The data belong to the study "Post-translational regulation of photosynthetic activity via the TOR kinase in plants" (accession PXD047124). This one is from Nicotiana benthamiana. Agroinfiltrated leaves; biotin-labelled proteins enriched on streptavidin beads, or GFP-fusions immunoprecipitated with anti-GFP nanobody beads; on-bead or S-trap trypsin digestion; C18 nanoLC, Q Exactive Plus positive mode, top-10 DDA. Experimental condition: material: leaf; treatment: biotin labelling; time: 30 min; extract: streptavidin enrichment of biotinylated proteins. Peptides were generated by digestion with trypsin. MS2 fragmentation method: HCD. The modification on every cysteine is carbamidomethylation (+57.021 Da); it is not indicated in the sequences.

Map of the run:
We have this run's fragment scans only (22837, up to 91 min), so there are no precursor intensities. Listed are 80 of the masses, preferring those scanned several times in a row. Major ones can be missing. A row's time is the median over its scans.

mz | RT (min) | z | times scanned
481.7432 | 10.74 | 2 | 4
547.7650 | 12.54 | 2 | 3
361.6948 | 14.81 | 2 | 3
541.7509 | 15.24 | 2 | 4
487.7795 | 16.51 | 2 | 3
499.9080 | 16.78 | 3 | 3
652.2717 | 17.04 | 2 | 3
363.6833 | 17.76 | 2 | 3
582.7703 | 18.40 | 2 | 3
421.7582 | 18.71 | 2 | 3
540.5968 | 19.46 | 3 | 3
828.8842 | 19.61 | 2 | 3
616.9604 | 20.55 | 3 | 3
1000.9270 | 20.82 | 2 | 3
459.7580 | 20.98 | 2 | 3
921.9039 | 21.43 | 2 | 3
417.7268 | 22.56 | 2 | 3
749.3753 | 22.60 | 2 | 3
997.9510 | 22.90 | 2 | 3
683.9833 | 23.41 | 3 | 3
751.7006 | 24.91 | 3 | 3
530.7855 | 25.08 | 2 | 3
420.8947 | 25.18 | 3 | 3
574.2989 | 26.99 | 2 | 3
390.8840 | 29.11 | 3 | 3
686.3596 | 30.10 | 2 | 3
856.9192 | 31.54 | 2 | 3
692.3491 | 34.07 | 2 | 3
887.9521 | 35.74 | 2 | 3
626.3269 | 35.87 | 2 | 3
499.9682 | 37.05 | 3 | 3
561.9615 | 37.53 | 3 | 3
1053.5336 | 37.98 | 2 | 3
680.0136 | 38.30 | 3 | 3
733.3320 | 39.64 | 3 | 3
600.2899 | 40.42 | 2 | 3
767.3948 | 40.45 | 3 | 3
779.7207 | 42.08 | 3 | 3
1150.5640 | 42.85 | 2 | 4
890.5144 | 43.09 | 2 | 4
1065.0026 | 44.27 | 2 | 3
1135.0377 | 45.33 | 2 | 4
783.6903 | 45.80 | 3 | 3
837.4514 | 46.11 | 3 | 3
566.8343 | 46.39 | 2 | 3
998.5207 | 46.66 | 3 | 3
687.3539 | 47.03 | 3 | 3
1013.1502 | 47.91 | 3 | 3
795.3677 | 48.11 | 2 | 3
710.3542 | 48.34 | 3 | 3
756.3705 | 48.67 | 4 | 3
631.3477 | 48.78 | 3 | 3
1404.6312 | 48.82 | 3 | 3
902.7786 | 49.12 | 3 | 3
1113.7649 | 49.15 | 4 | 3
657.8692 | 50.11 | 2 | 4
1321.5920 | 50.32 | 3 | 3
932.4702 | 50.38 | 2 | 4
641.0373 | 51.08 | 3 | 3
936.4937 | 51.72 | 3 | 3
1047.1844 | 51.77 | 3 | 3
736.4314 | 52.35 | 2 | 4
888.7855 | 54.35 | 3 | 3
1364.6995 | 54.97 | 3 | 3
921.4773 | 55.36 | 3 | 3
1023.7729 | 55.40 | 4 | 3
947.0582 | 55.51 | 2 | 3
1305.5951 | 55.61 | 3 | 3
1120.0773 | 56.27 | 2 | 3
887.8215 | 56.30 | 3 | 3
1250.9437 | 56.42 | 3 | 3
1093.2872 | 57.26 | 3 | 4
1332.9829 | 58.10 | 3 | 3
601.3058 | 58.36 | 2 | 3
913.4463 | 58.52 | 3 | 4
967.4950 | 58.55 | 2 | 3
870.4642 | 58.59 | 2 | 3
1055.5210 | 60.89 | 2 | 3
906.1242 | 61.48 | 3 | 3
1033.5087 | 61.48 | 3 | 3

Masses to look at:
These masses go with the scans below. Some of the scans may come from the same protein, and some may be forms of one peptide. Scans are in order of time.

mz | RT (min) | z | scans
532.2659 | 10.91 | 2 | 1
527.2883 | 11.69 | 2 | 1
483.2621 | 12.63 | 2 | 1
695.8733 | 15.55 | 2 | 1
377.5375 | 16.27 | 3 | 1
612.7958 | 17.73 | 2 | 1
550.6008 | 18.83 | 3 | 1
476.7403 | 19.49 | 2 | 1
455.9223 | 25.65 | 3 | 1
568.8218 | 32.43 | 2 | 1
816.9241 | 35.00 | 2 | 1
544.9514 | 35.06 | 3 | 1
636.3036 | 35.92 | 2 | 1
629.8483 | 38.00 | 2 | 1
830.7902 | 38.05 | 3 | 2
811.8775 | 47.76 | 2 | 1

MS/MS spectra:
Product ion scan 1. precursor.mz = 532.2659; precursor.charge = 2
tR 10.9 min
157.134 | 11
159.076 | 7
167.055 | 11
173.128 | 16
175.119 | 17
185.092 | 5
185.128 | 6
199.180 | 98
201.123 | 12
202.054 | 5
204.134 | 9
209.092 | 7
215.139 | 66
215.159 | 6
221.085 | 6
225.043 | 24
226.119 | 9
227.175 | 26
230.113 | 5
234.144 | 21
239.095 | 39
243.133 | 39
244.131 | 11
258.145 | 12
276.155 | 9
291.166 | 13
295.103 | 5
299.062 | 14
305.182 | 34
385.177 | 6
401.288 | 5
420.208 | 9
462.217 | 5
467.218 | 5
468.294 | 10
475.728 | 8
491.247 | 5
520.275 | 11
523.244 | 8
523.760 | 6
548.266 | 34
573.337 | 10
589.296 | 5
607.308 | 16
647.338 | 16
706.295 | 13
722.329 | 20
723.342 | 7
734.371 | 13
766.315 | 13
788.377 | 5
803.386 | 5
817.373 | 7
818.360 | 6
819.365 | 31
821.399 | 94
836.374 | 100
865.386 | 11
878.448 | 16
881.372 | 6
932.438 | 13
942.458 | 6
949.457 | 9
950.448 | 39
Peak assignments: {"a2": 215.139, "internal SVG-H2O": 226.119, "y2": 234.144, "b2": 243.133, "internal SVG": 244.131, "y3": 291.166, "y4": 420.208, "y10-NH3++": 467.218, "y10++": 475.728, "y5": 491.247, "precursor-NH3++": 523.760, "y6": 548.266, "y7": 647.338, "y8": 734.371, "y9-H2O": 803.386, "y9": 821.399, "y10-H2O": 932.438, "y10": 950.448}
Candidates, best first:
#1 IESSVGAEGSK (0.99)
Protein: COBW domain-containing protein 1-like (LOC104239816, A0A1U7XPN0, Nicotiana sylvestris)

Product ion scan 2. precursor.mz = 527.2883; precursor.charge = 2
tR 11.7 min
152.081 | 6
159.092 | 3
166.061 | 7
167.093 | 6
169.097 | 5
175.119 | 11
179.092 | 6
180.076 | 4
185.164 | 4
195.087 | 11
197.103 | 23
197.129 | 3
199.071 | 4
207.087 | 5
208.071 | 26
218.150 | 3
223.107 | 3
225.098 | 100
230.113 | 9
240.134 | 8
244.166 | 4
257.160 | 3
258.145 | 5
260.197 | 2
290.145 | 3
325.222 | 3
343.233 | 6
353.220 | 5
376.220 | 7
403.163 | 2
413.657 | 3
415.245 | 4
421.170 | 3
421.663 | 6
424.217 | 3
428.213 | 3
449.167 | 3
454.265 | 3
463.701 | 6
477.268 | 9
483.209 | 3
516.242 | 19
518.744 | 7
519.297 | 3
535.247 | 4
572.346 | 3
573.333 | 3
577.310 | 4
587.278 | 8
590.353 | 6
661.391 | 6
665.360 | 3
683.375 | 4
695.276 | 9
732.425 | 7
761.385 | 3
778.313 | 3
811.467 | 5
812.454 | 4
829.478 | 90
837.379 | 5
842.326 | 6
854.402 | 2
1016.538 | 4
Peak assignments: {"internal PA": 169.097, "a2": 197.103, "b2-H2O": 207.087, "b2": 225.098, "internal TQ": 230.113, "internal PAA": 240.134, "y2-H2O": 257.160, "y2-NH3": 258.145, "internal PAAL": 353.220, "y3": 376.220, "y8++": 415.245, "internal PAALT": 454.265, "y4": 477.268, "y5-H2O": 572.346, "b6": 577.310, "y5": 590.353, "y6": 661.391, "y7": 732.425, "y8-H2O": 811.467, "y8-NH3": 812.454, "y8": 829.478}
Candidates, best first:
#1 SHPAALTTQK (0.99)
Protein: PDR-type ACB transporter (NbPDR2a, A0A0H5AWB5, Nicotiana benthamiana)

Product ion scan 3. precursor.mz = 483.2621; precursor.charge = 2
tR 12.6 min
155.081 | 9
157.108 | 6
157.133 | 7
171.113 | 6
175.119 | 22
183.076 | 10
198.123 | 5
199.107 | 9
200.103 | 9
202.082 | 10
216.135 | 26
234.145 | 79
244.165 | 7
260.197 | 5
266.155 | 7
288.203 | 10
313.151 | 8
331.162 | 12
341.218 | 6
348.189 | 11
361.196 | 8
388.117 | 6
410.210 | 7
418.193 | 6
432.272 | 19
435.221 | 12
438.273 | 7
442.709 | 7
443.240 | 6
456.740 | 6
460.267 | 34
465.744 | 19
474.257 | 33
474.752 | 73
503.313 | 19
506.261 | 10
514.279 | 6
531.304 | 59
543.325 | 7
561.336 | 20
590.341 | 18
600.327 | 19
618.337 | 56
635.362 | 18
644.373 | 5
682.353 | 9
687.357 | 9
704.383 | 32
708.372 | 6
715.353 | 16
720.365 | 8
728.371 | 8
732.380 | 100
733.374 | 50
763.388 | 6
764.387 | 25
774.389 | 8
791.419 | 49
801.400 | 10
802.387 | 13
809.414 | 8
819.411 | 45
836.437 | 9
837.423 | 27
Peak assignments: {"internal VA": 171.113, "internal SN": 202.082, "y2-H2O": 216.135, "y2": 234.145, "b5++": 266.155, "y3-NH3": 331.162, "y3": 348.189, "b3": 361.196, "b8++": 410.210, "y4-NH3": 418.193, "a4": 432.272, "y4": 435.221, "b4-NH3": 443.240, "b4": 460.267, "precursor-H2O++": 474.257, "precursor-NH3++": 474.752, "a5": 503.313, "y5": 506.261, "b5-NH3": 514.279, "b5": 531.304, "a6": 590.341, "b6-H2O": 600.327, "b6": 618.337, "a7": 704.383, "b7-NH3": 715.353, "b7": 732.380, "a8": 791.419, "b8-H2O": 801.400, "b8-NH3": 802.387, "y8": 809.414, "b8": 819.411}
Candidates, best first:
#1 RGFVASNSK (0.99)
Protein: Elongation factor 1-alpha (P43643, Nicotiana tabacum)

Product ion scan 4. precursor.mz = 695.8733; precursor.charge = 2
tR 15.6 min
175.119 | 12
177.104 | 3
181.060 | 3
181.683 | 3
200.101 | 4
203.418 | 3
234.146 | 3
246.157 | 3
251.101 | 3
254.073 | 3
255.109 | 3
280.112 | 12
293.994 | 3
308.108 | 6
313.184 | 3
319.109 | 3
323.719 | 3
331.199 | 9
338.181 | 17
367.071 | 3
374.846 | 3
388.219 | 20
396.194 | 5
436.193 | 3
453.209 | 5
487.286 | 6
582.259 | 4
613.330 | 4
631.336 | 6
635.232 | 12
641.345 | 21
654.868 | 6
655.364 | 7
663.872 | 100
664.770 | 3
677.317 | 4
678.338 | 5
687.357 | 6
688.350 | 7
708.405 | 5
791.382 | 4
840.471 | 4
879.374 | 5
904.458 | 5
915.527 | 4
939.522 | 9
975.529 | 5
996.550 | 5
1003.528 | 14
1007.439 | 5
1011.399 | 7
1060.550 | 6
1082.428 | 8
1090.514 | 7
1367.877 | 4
Peak assignments: {"y2": 234.146, "y3-H2O": 313.184, "y3": 331.199, "y4": 388.219, "b7++": 396.194, "y5": 487.286, "precursor-CH4SO++": 663.872, "precursor-NH3++": 687.357, "b7": 791.382, "b8": 904.458, "a9": 975.529, "b10-CH4SO": 996.550, "b9": 1003.528, "b10": 1060.550}
Candidates, best first:
#1 RVTTGEM(ox)LVGPSK (0.45)
#2 RVTTGEM(ox)IVGPSK (0.45)
Protein: PDR-type ACB transporter (NbPDR2a, A0A0H5AWB5, Nicotiana benthamiana)

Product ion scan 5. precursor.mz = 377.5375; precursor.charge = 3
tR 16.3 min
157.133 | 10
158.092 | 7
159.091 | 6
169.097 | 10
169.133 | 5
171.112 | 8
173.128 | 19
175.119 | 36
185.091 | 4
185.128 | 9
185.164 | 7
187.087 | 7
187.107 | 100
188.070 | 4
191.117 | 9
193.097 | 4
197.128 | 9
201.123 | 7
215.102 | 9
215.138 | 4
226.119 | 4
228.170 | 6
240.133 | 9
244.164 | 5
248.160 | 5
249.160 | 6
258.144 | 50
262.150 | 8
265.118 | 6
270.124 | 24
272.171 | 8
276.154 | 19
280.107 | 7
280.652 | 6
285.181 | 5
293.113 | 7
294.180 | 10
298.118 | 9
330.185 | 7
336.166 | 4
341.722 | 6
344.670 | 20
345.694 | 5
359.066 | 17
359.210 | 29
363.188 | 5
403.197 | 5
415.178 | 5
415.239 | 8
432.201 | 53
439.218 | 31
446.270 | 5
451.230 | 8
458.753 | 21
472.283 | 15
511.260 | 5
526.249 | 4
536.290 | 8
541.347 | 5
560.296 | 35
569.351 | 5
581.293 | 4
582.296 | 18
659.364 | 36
Peak assignments: {"y1-NH3": 158.092, "y1": 175.119, "a2": 187.107, "b2": 215.102, "internal SGI-H2O": 240.133, "internal SGI": 258.144, "y4++": 280.652, "y5++": 330.185, "y3-NH3": 415.178, "y7++": 415.239, "y3": 432.201, "y8++": 458.753, "y4": 560.296, "y5": 659.364}
Candidates, best first:
#1 DVSGIVKPCR (0.99)
Protein: PDR-type ACB transporter (NbPDR2a, A0A0H5AWB5, Nicotiana benthamiana)

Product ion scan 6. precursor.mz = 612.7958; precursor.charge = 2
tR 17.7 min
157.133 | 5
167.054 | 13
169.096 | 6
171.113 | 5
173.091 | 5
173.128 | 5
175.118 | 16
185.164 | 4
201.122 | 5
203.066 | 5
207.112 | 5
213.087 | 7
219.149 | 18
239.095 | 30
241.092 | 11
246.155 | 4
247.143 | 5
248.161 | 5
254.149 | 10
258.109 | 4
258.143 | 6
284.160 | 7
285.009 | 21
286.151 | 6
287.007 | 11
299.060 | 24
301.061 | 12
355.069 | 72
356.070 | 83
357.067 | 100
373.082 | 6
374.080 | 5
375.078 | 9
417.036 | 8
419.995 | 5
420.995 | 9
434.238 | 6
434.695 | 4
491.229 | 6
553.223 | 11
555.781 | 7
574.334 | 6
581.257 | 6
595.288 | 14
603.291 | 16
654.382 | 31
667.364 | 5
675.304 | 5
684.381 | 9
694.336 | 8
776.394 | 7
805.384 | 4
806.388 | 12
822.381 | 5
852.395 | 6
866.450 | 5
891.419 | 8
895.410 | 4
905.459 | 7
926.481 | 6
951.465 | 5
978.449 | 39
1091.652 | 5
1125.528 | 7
Peak assignments: {"y1": 175.118, "a2": 219.149, "y2": 246.155, "b2": 247.143, "y5": 574.334, "y7": 776.394, "y8": 891.419, "y9": 978.449, "y10": 1125.528}
Candidates, best first:
#1 VFSDSDSIQAR (0.90)
Protein: Vacuolar protein sorting-associated protein 51 homolog (LOC104238010, A0A1U7XLS8, Nicotiana sylvestris)

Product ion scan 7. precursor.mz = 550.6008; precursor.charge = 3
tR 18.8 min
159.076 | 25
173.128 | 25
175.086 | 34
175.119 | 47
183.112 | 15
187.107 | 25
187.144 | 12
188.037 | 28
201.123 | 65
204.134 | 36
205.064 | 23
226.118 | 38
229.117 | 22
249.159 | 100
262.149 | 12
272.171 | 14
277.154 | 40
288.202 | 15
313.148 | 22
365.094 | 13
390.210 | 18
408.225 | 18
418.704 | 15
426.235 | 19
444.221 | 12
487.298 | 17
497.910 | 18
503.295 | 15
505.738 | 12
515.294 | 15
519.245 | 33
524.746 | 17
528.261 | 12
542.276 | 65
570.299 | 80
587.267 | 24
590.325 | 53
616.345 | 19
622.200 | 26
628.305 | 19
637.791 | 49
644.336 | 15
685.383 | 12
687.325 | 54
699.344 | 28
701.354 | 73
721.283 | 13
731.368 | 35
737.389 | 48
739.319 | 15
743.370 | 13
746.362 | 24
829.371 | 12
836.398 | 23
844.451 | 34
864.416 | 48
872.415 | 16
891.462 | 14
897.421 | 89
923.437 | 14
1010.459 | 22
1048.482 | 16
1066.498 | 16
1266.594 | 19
Peak assignments: {"y1": 175.119, "a2": 249.159, "y2": 272.171, "b2": 277.154, "y7++": 418.704, "y9++": 505.738, "y5": 570.299, "y10++": 587.267, "y11++": 637.791, "y12++": 687.325, "y6": 699.344, "y7": 836.398, "y8": 923.437, "y9": 1010.459}
Candidates, best first:
#1 YLVTYSSHEPSNPR (0.99)
Protein: Eukaryotic translation initiation factor 3 subunit B (LOC104243591, A0A1U7YCY4, Nicotiana sylvestris)

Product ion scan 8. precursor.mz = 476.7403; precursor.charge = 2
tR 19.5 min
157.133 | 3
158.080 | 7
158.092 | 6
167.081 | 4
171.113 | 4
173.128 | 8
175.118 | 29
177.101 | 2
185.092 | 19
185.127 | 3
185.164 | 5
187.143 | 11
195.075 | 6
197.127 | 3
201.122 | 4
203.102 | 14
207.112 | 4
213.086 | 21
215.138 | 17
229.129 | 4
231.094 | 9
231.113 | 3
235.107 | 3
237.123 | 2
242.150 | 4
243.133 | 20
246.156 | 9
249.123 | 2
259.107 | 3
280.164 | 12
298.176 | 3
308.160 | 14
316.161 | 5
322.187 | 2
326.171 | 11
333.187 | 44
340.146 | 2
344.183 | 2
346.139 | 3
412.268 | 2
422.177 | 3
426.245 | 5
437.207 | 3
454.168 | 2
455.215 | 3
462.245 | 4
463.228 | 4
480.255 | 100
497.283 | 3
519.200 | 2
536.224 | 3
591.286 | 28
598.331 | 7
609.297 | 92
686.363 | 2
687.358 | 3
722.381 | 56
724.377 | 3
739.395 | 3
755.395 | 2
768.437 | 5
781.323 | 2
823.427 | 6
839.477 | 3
Peak assignments: {"y1-NH3": 158.092, "y1": 175.118, "internal TL-CO": 187.143, "internal TL-H2O": 197.127, "a2": 203.102, "internal FS-CO": 207.112, "b2-H2O": 213.086, "internal TL": 215.138, "y2-NH3": 229.129, "b2": 231.094, "internal FS": 235.107, "internal LE": 243.133, "y2": 246.156, "y3-NH3": 316.161, "b3-H2O": 326.171, "y3": 333.187, "b3": 344.183, "b4-H2O": 455.215, "y4-H2O": 462.245, "y4-NH3": 463.228, "y4": 480.255, "y5-H2O": 591.286, "y5": 609.297, "y6": 722.381, "y7": 823.427}
Candidates, best first:
#1 ETLEFSAR (0.99)
Protein: PDR-type ACB transporter (NbPDR2a, A0A0H5AWB5, Nicotiana benthamiana)

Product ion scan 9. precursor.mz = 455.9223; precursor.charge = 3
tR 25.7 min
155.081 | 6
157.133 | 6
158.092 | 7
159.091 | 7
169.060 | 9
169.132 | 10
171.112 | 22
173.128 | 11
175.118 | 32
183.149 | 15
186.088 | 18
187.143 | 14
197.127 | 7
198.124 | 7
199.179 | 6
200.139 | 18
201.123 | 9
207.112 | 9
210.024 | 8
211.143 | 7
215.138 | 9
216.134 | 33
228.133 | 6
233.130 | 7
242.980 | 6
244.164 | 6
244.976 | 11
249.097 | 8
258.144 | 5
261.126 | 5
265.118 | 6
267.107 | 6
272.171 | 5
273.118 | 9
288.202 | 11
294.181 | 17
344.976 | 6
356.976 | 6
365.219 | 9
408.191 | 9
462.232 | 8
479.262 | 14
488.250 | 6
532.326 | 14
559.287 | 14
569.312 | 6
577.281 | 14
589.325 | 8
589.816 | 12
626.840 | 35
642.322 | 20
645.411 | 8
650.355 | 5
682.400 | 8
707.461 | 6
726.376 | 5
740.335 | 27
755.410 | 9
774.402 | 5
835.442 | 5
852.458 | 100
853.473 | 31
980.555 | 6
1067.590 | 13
Peak assignments: {"b2": 171.112, "internal GQS": 273.118, "y2": 294.181, "y3": 365.219, "y4-NH3": 462.232, "y4": 479.262, "internal PIYN": 488.250, "internal PIYNA": 559.287, "y10-H2O++": 589.325, "y10-NH3++": 589.816, "y11++": 626.840, "y5": 642.322, "y6": 755.410, "y7-NH3": 835.442, "y7": 852.458, "y8": 980.555, "y9": 1067.590}
Candidates, best first:
#1 LGQSKPIYNAFK (0.99)
Protein: Cytosolic oligopeptidase A (LOC107792416, A0AC58T090, Nicotiana tabacum)

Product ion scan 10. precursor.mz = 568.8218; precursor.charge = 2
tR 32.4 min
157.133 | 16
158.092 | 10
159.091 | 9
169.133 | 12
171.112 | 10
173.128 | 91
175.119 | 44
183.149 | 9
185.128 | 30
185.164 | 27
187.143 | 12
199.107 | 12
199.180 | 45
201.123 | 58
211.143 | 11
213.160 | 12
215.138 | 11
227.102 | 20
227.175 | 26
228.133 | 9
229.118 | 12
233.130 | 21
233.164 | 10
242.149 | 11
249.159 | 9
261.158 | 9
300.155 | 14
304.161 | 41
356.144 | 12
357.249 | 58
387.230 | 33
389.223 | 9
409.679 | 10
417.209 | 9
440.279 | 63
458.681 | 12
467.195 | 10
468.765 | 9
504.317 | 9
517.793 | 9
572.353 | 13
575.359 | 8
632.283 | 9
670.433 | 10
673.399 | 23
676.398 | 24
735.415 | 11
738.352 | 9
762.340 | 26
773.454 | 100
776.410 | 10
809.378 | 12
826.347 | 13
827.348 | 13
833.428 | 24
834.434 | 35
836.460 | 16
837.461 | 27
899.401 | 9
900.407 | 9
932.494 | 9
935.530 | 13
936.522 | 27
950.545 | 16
Peak assignments: {"a2": 173.128, "b2": 201.123, "y3": 357.249, "y7++": 387.230, "internal PTAF": 417.209, "y8++": 468.765, "y4": 504.317, "y5": 575.359, "y6": 676.398, "y7": 773.454, "y8": 936.522}
Candidates, best first:
#1 SLYPTAFPLK (0.99)
Protein: Glyoxylate/succinic semialdehyde reductase 2, chloroplastic isoform X1 (LOC104239530, A0A1U7XNK1, Nicotiana sylvestris)

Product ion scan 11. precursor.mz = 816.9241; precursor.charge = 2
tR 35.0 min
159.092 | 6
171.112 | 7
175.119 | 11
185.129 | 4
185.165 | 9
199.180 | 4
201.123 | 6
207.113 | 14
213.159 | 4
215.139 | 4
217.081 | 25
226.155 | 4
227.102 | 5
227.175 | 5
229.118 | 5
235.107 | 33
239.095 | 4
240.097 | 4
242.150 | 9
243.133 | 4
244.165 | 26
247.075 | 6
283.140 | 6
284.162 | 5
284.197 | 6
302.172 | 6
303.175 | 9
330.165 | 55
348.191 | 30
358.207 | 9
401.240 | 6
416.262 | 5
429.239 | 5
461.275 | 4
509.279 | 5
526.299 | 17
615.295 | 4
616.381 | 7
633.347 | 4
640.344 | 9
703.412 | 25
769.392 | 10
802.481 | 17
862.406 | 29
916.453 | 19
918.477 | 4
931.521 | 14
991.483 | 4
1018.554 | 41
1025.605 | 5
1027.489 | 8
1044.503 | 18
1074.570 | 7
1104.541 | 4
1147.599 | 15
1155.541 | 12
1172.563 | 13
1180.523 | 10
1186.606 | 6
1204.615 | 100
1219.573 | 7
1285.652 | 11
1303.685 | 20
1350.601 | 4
Peak assignments: {"y1": 175.119, "internal LV-CO": 185.165, "internal LI-CO": 199.180, "internal SL": 201.123, "internal LV": 213.159, "b2": 217.081, "internal LI": 227.175, "internal DL": 229.118, "internal IQ": 242.150, "a3": 302.172, "y2": 303.175, "b3": 330.165, "a4": 401.240, "y3": 416.262, "b4": 429.239, "b6": 615.295, "y5": 616.381, "y6": 703.412, "y7": 802.481, "y8": 931.521, "y9": 1018.554, "y10": 1147.599, "y11-H2O": 1186.606, "y11": 1204.615, "y12-H2O": 1285.652, "y12": 1303.685}
Candidates, best first:
#1 TDLVGESEVSSLIQR (0.99)
Protein: COBW domain-containing protein 1-like (LOC104239816, A0A1U7XPN0, Nicotiana sylvestris)

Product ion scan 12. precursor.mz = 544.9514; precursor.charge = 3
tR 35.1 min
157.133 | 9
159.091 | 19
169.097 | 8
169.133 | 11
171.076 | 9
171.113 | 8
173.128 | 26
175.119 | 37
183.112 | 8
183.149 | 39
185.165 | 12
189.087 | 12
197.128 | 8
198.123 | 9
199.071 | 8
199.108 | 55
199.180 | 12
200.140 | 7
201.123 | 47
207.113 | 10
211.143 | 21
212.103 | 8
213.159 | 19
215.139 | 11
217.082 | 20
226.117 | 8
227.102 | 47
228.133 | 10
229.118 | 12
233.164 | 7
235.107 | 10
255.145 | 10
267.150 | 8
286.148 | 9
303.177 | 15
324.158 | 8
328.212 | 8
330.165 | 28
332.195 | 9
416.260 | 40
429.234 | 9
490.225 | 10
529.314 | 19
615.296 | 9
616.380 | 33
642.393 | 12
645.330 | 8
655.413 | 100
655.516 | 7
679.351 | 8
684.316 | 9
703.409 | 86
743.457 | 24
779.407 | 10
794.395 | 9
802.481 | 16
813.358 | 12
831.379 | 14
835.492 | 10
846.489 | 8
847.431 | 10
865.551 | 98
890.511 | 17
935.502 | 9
The same neutral mass as scan 11, in a different charge state and at about the same time. Recurring here: scan 11's b4, b6, y1, y2, y3, y5, y6 and y7.
Peak assignments: {"y1": 175.119, "a2": 189.087, "b2-H2O": 199.071, "b2": 217.082, "y2-NH3": 286.148, "y2": 303.177, "b3": 330.165, "y3": 416.260, "b4": 429.234, "b6": 615.296, "y5": 616.380, "b7-H2O": 684.316, "y6": 703.409, "y7": 802.481, "b8-H2O": 813.358, "b8": 831.379}
Candidates, best first:
#1 TDLVGESEVSSLIQR (0.99)
Protein: COBW domain-containing protein 1-like (LOC104239816, A0A1U7XPN0, Nicotiana sylvestris)

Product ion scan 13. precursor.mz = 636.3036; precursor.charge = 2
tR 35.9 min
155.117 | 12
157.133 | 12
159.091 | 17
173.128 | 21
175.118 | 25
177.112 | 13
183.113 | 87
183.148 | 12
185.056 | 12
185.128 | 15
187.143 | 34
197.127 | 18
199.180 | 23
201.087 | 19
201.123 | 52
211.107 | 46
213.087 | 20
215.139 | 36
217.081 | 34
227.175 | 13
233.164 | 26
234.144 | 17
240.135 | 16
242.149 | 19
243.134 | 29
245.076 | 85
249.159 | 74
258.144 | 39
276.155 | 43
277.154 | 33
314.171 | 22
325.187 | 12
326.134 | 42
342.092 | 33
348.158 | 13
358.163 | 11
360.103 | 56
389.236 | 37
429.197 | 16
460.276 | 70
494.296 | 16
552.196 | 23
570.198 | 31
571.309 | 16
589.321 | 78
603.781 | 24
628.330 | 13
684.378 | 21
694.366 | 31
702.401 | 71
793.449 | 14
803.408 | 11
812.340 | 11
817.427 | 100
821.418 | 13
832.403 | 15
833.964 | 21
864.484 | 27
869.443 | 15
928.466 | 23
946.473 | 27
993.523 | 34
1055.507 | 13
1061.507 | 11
Peak assignments: {"internal AL-CO": 157.133, "a2": 183.113, "internal AL": 185.128, "internal EA": 201.087, "b2": 211.107, "internal LE-CO": 215.139, "internal DE-CO": 217.081, "internal LE": 243.134, "internal DE": 245.076, "y2-H2O": 258.144, "y2": 276.155, "internal LEA": 314.171, "b3": 326.134, "internal DED-H2O": 342.092, "internal EDL": 358.163, "internal DED": 360.103, "y3": 389.236, "internal DLEA": 429.197, "y4": 460.276, "b5-H2O": 552.196, "b5": 570.198, "y5-H2O": 571.309, "y5": 589.321, "y6": 702.401, "y7": 817.427, "y8-H2O": 928.466, "y8": 946.473, "y9": 1061.507}
Candidates, best first:
#1 (pyro)-QVDEDLEALEK (0.99)
Protein: Cytosolic oligopeptidase A (LOC107792416, A0AC58T090, Nicotiana tabacum)

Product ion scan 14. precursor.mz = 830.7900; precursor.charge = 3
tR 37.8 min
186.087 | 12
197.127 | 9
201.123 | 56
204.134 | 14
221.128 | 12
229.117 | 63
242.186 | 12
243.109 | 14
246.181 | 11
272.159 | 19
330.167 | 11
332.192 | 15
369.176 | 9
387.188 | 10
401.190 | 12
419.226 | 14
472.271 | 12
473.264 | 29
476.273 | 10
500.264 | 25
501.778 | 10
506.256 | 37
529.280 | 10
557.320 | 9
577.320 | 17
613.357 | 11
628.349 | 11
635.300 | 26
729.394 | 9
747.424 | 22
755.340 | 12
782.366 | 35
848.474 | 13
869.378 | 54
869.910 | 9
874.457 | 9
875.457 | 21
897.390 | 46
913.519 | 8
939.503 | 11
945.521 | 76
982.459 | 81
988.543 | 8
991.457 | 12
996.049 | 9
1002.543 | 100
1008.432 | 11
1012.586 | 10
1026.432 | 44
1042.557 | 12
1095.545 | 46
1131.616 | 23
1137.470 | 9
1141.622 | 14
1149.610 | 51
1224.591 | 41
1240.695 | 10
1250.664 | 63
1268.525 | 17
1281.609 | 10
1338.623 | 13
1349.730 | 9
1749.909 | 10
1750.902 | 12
Peak assignments: {"a2": 201.123, "b2": 229.117, "internal LK": 242.186, "y2": 246.181, "internal TGL": 272.159, "b3": 330.167, "b4-H2O": 369.176, "b4": 387.188, "y9++": 473.264, "y4": 476.273, "y10++": 501.778, "b10-NH3++": 506.256, "y5": 577.320, "y7": 747.424, "y8": 848.474, "y9": 945.521, "y10": 1002.543, "y22++": 1131.616, "b11": 1141.622, "y11": 1149.610, "b12": 1240.695, "y12": 1250.664, "y13": 1349.730}
Candidates, best first:
#1 VETGVLKPGM(ox)LVTFGPTGLTTEVK (0.98)
Protein: a variant or close relative of Elongation factor 1-alpha (P43643, Nicotiana tabacum)

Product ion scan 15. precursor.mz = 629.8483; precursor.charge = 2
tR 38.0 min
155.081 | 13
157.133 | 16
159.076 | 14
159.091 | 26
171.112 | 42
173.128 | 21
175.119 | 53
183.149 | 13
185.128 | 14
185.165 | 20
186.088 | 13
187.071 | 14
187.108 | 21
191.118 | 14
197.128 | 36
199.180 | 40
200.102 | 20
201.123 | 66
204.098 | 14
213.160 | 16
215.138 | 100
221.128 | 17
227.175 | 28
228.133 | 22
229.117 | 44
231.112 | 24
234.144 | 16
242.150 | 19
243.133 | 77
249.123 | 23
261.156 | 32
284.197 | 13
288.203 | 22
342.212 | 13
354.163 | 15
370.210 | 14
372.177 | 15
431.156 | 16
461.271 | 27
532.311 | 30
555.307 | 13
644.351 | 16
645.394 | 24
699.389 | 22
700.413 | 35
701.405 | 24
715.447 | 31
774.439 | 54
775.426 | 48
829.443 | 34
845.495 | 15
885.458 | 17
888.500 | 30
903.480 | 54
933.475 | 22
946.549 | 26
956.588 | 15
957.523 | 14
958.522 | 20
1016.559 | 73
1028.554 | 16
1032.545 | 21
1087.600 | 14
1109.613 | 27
Peak assignments: {"a2": 215.138, "b2": 243.133, "y2": 261.156, "internal LEE": 372.177, "y4": 461.271, "y5": 532.311, "y6": 645.394, "y7": 774.439, "b8": 885.458, "y8": 903.480, "y9": 1016.559}
Candidates, best first:
#1 ELLEELASLNK (0.99)
Protein: Chaperone protein DnaJ (LOC107828423, A0A1S4DCN5, Nicotiana tabacum)

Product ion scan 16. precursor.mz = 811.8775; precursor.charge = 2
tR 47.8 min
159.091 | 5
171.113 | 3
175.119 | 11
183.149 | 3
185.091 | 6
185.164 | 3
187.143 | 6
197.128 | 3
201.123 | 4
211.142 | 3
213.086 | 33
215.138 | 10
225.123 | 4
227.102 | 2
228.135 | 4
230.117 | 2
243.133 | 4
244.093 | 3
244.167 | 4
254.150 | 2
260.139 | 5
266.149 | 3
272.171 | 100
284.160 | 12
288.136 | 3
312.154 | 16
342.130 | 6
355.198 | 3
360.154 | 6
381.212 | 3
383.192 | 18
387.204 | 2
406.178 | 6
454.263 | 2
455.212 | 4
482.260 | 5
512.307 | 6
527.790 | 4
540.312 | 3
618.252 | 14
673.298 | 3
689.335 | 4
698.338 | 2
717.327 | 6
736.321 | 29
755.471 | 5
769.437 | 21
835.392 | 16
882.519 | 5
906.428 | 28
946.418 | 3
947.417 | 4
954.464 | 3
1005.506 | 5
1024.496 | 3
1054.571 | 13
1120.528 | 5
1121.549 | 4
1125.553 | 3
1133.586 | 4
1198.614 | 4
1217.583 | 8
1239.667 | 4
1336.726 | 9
Peak assignments: {"internal VA": 171.113, "y1": 175.119, "internal PD-CO": 185.091, "internal PD": 213.086, "internal AVG": 228.135, "y2": 272.171, "internal PDV": 312.154, "internal EDP": 342.130, "internal FPD": 360.154, "internal PDVA": 383.192, "y3": 387.204, "b3": 406.178, "internal PDVAV": 482.260, "b5": 618.252, "b6": 717.327, "y6": 736.321, "y7": 835.392, "y8": 906.428, "y9": 1005.506, "y10": 1120.528, "y11": 1217.583}
Candidates, best first:
#1 (pyro)-QFFPDVAVGYEDPR (0.99)
Protein: Spermidine synthase (O48660, Nicotiana sylvestris)

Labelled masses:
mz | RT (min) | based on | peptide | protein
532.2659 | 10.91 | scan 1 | IESSVGAEGSK | COBW domain-containing protein 1-like (A0A1U7XPN0)
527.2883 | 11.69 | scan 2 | SHPAALTTQK | NbPDR2a
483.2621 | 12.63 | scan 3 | RGFVASNSK | Elongation factor 1-alpha (P43643)
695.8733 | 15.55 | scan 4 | RVTTGEM(ox)LVGPSK (I or L uncertain) | NbPDR2a
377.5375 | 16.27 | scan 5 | DVSGIVKPCR | NbPDR2a
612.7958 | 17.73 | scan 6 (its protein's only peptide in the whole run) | VFSDSDSIQAR | Vacuolar protein sorting-associated protein 51 homolog (A0A1U7XLS8) (rests on one peptide)
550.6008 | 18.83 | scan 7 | YLVTYSSHEPSNPR | Eukaryotic translation initiation factor 3 subunit B (A0A1U7YCY4)
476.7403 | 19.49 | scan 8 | ETLEFSAR | NbPDR2a
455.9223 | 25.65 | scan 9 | LGQSKPIYNAFK | Cytosolic oligopeptidase A (A0AC58T090)
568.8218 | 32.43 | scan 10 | SLYPTAFPLK | Glyoxylate/succinic semialdehyde reductase 2, chloroplastic isoform X1 (A0A1U7XNK1)
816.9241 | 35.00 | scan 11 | TDLVGESEVSSLIQR | COBW domain-containing protein 1-like (A0A1U7XPN0)
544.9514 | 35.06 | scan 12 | TDLVGESEVSSLIQR | COBW domain-containing protein 1-like (A0A1U7XPN0)
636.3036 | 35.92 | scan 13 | (pyro)-QVDEDLEALEK | Cytosolic oligopeptidase A (A0AC58T090)
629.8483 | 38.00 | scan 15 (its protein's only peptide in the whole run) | ELLEELASLNK | Chaperone protein DnaJ (A0A1S4DCN5) (rests on one peptide)
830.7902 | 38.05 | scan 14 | VETGVLKPGM(ox)LVTFGPTGLTTEVK | a variant or close relative of Elongation factor 1-alpha (P43643)
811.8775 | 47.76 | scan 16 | (pyro)-QFFPDVAVGYEDPR | Spermidine synthase (O48660)

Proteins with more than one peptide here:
- Scans 1, 11 and 12: 2 peptides of COBW domain-containing protein 1-like (LOC104239816, A0A1U7XPN0, Nicotiana sylvestris). These scans cover residues 259-273 and 307-317 of its 457 residues.
- Scans 2, 4, 5 and 8: 4 peptides of PDR-type ACB transporter (NbPDR2a, A0A0H5AWB5, Nicotiana benthamiana). These scans cover residues 183-192, 258-265, 344-356 and 500-509 of its 1436 residues.
- Scans 3 and 14: 2 peptides of Elongation factor 1-alpha (P43643, Nicotiana tabacum) or of its close relatives.
- Scans 9 and 13: 2 peptides of Cytosolic oligopeptidase A (LOC107792416, A0AC58T090, Nicotiana tabacum). These scans cover residues 174-184 and 241-252 of its 838 residues.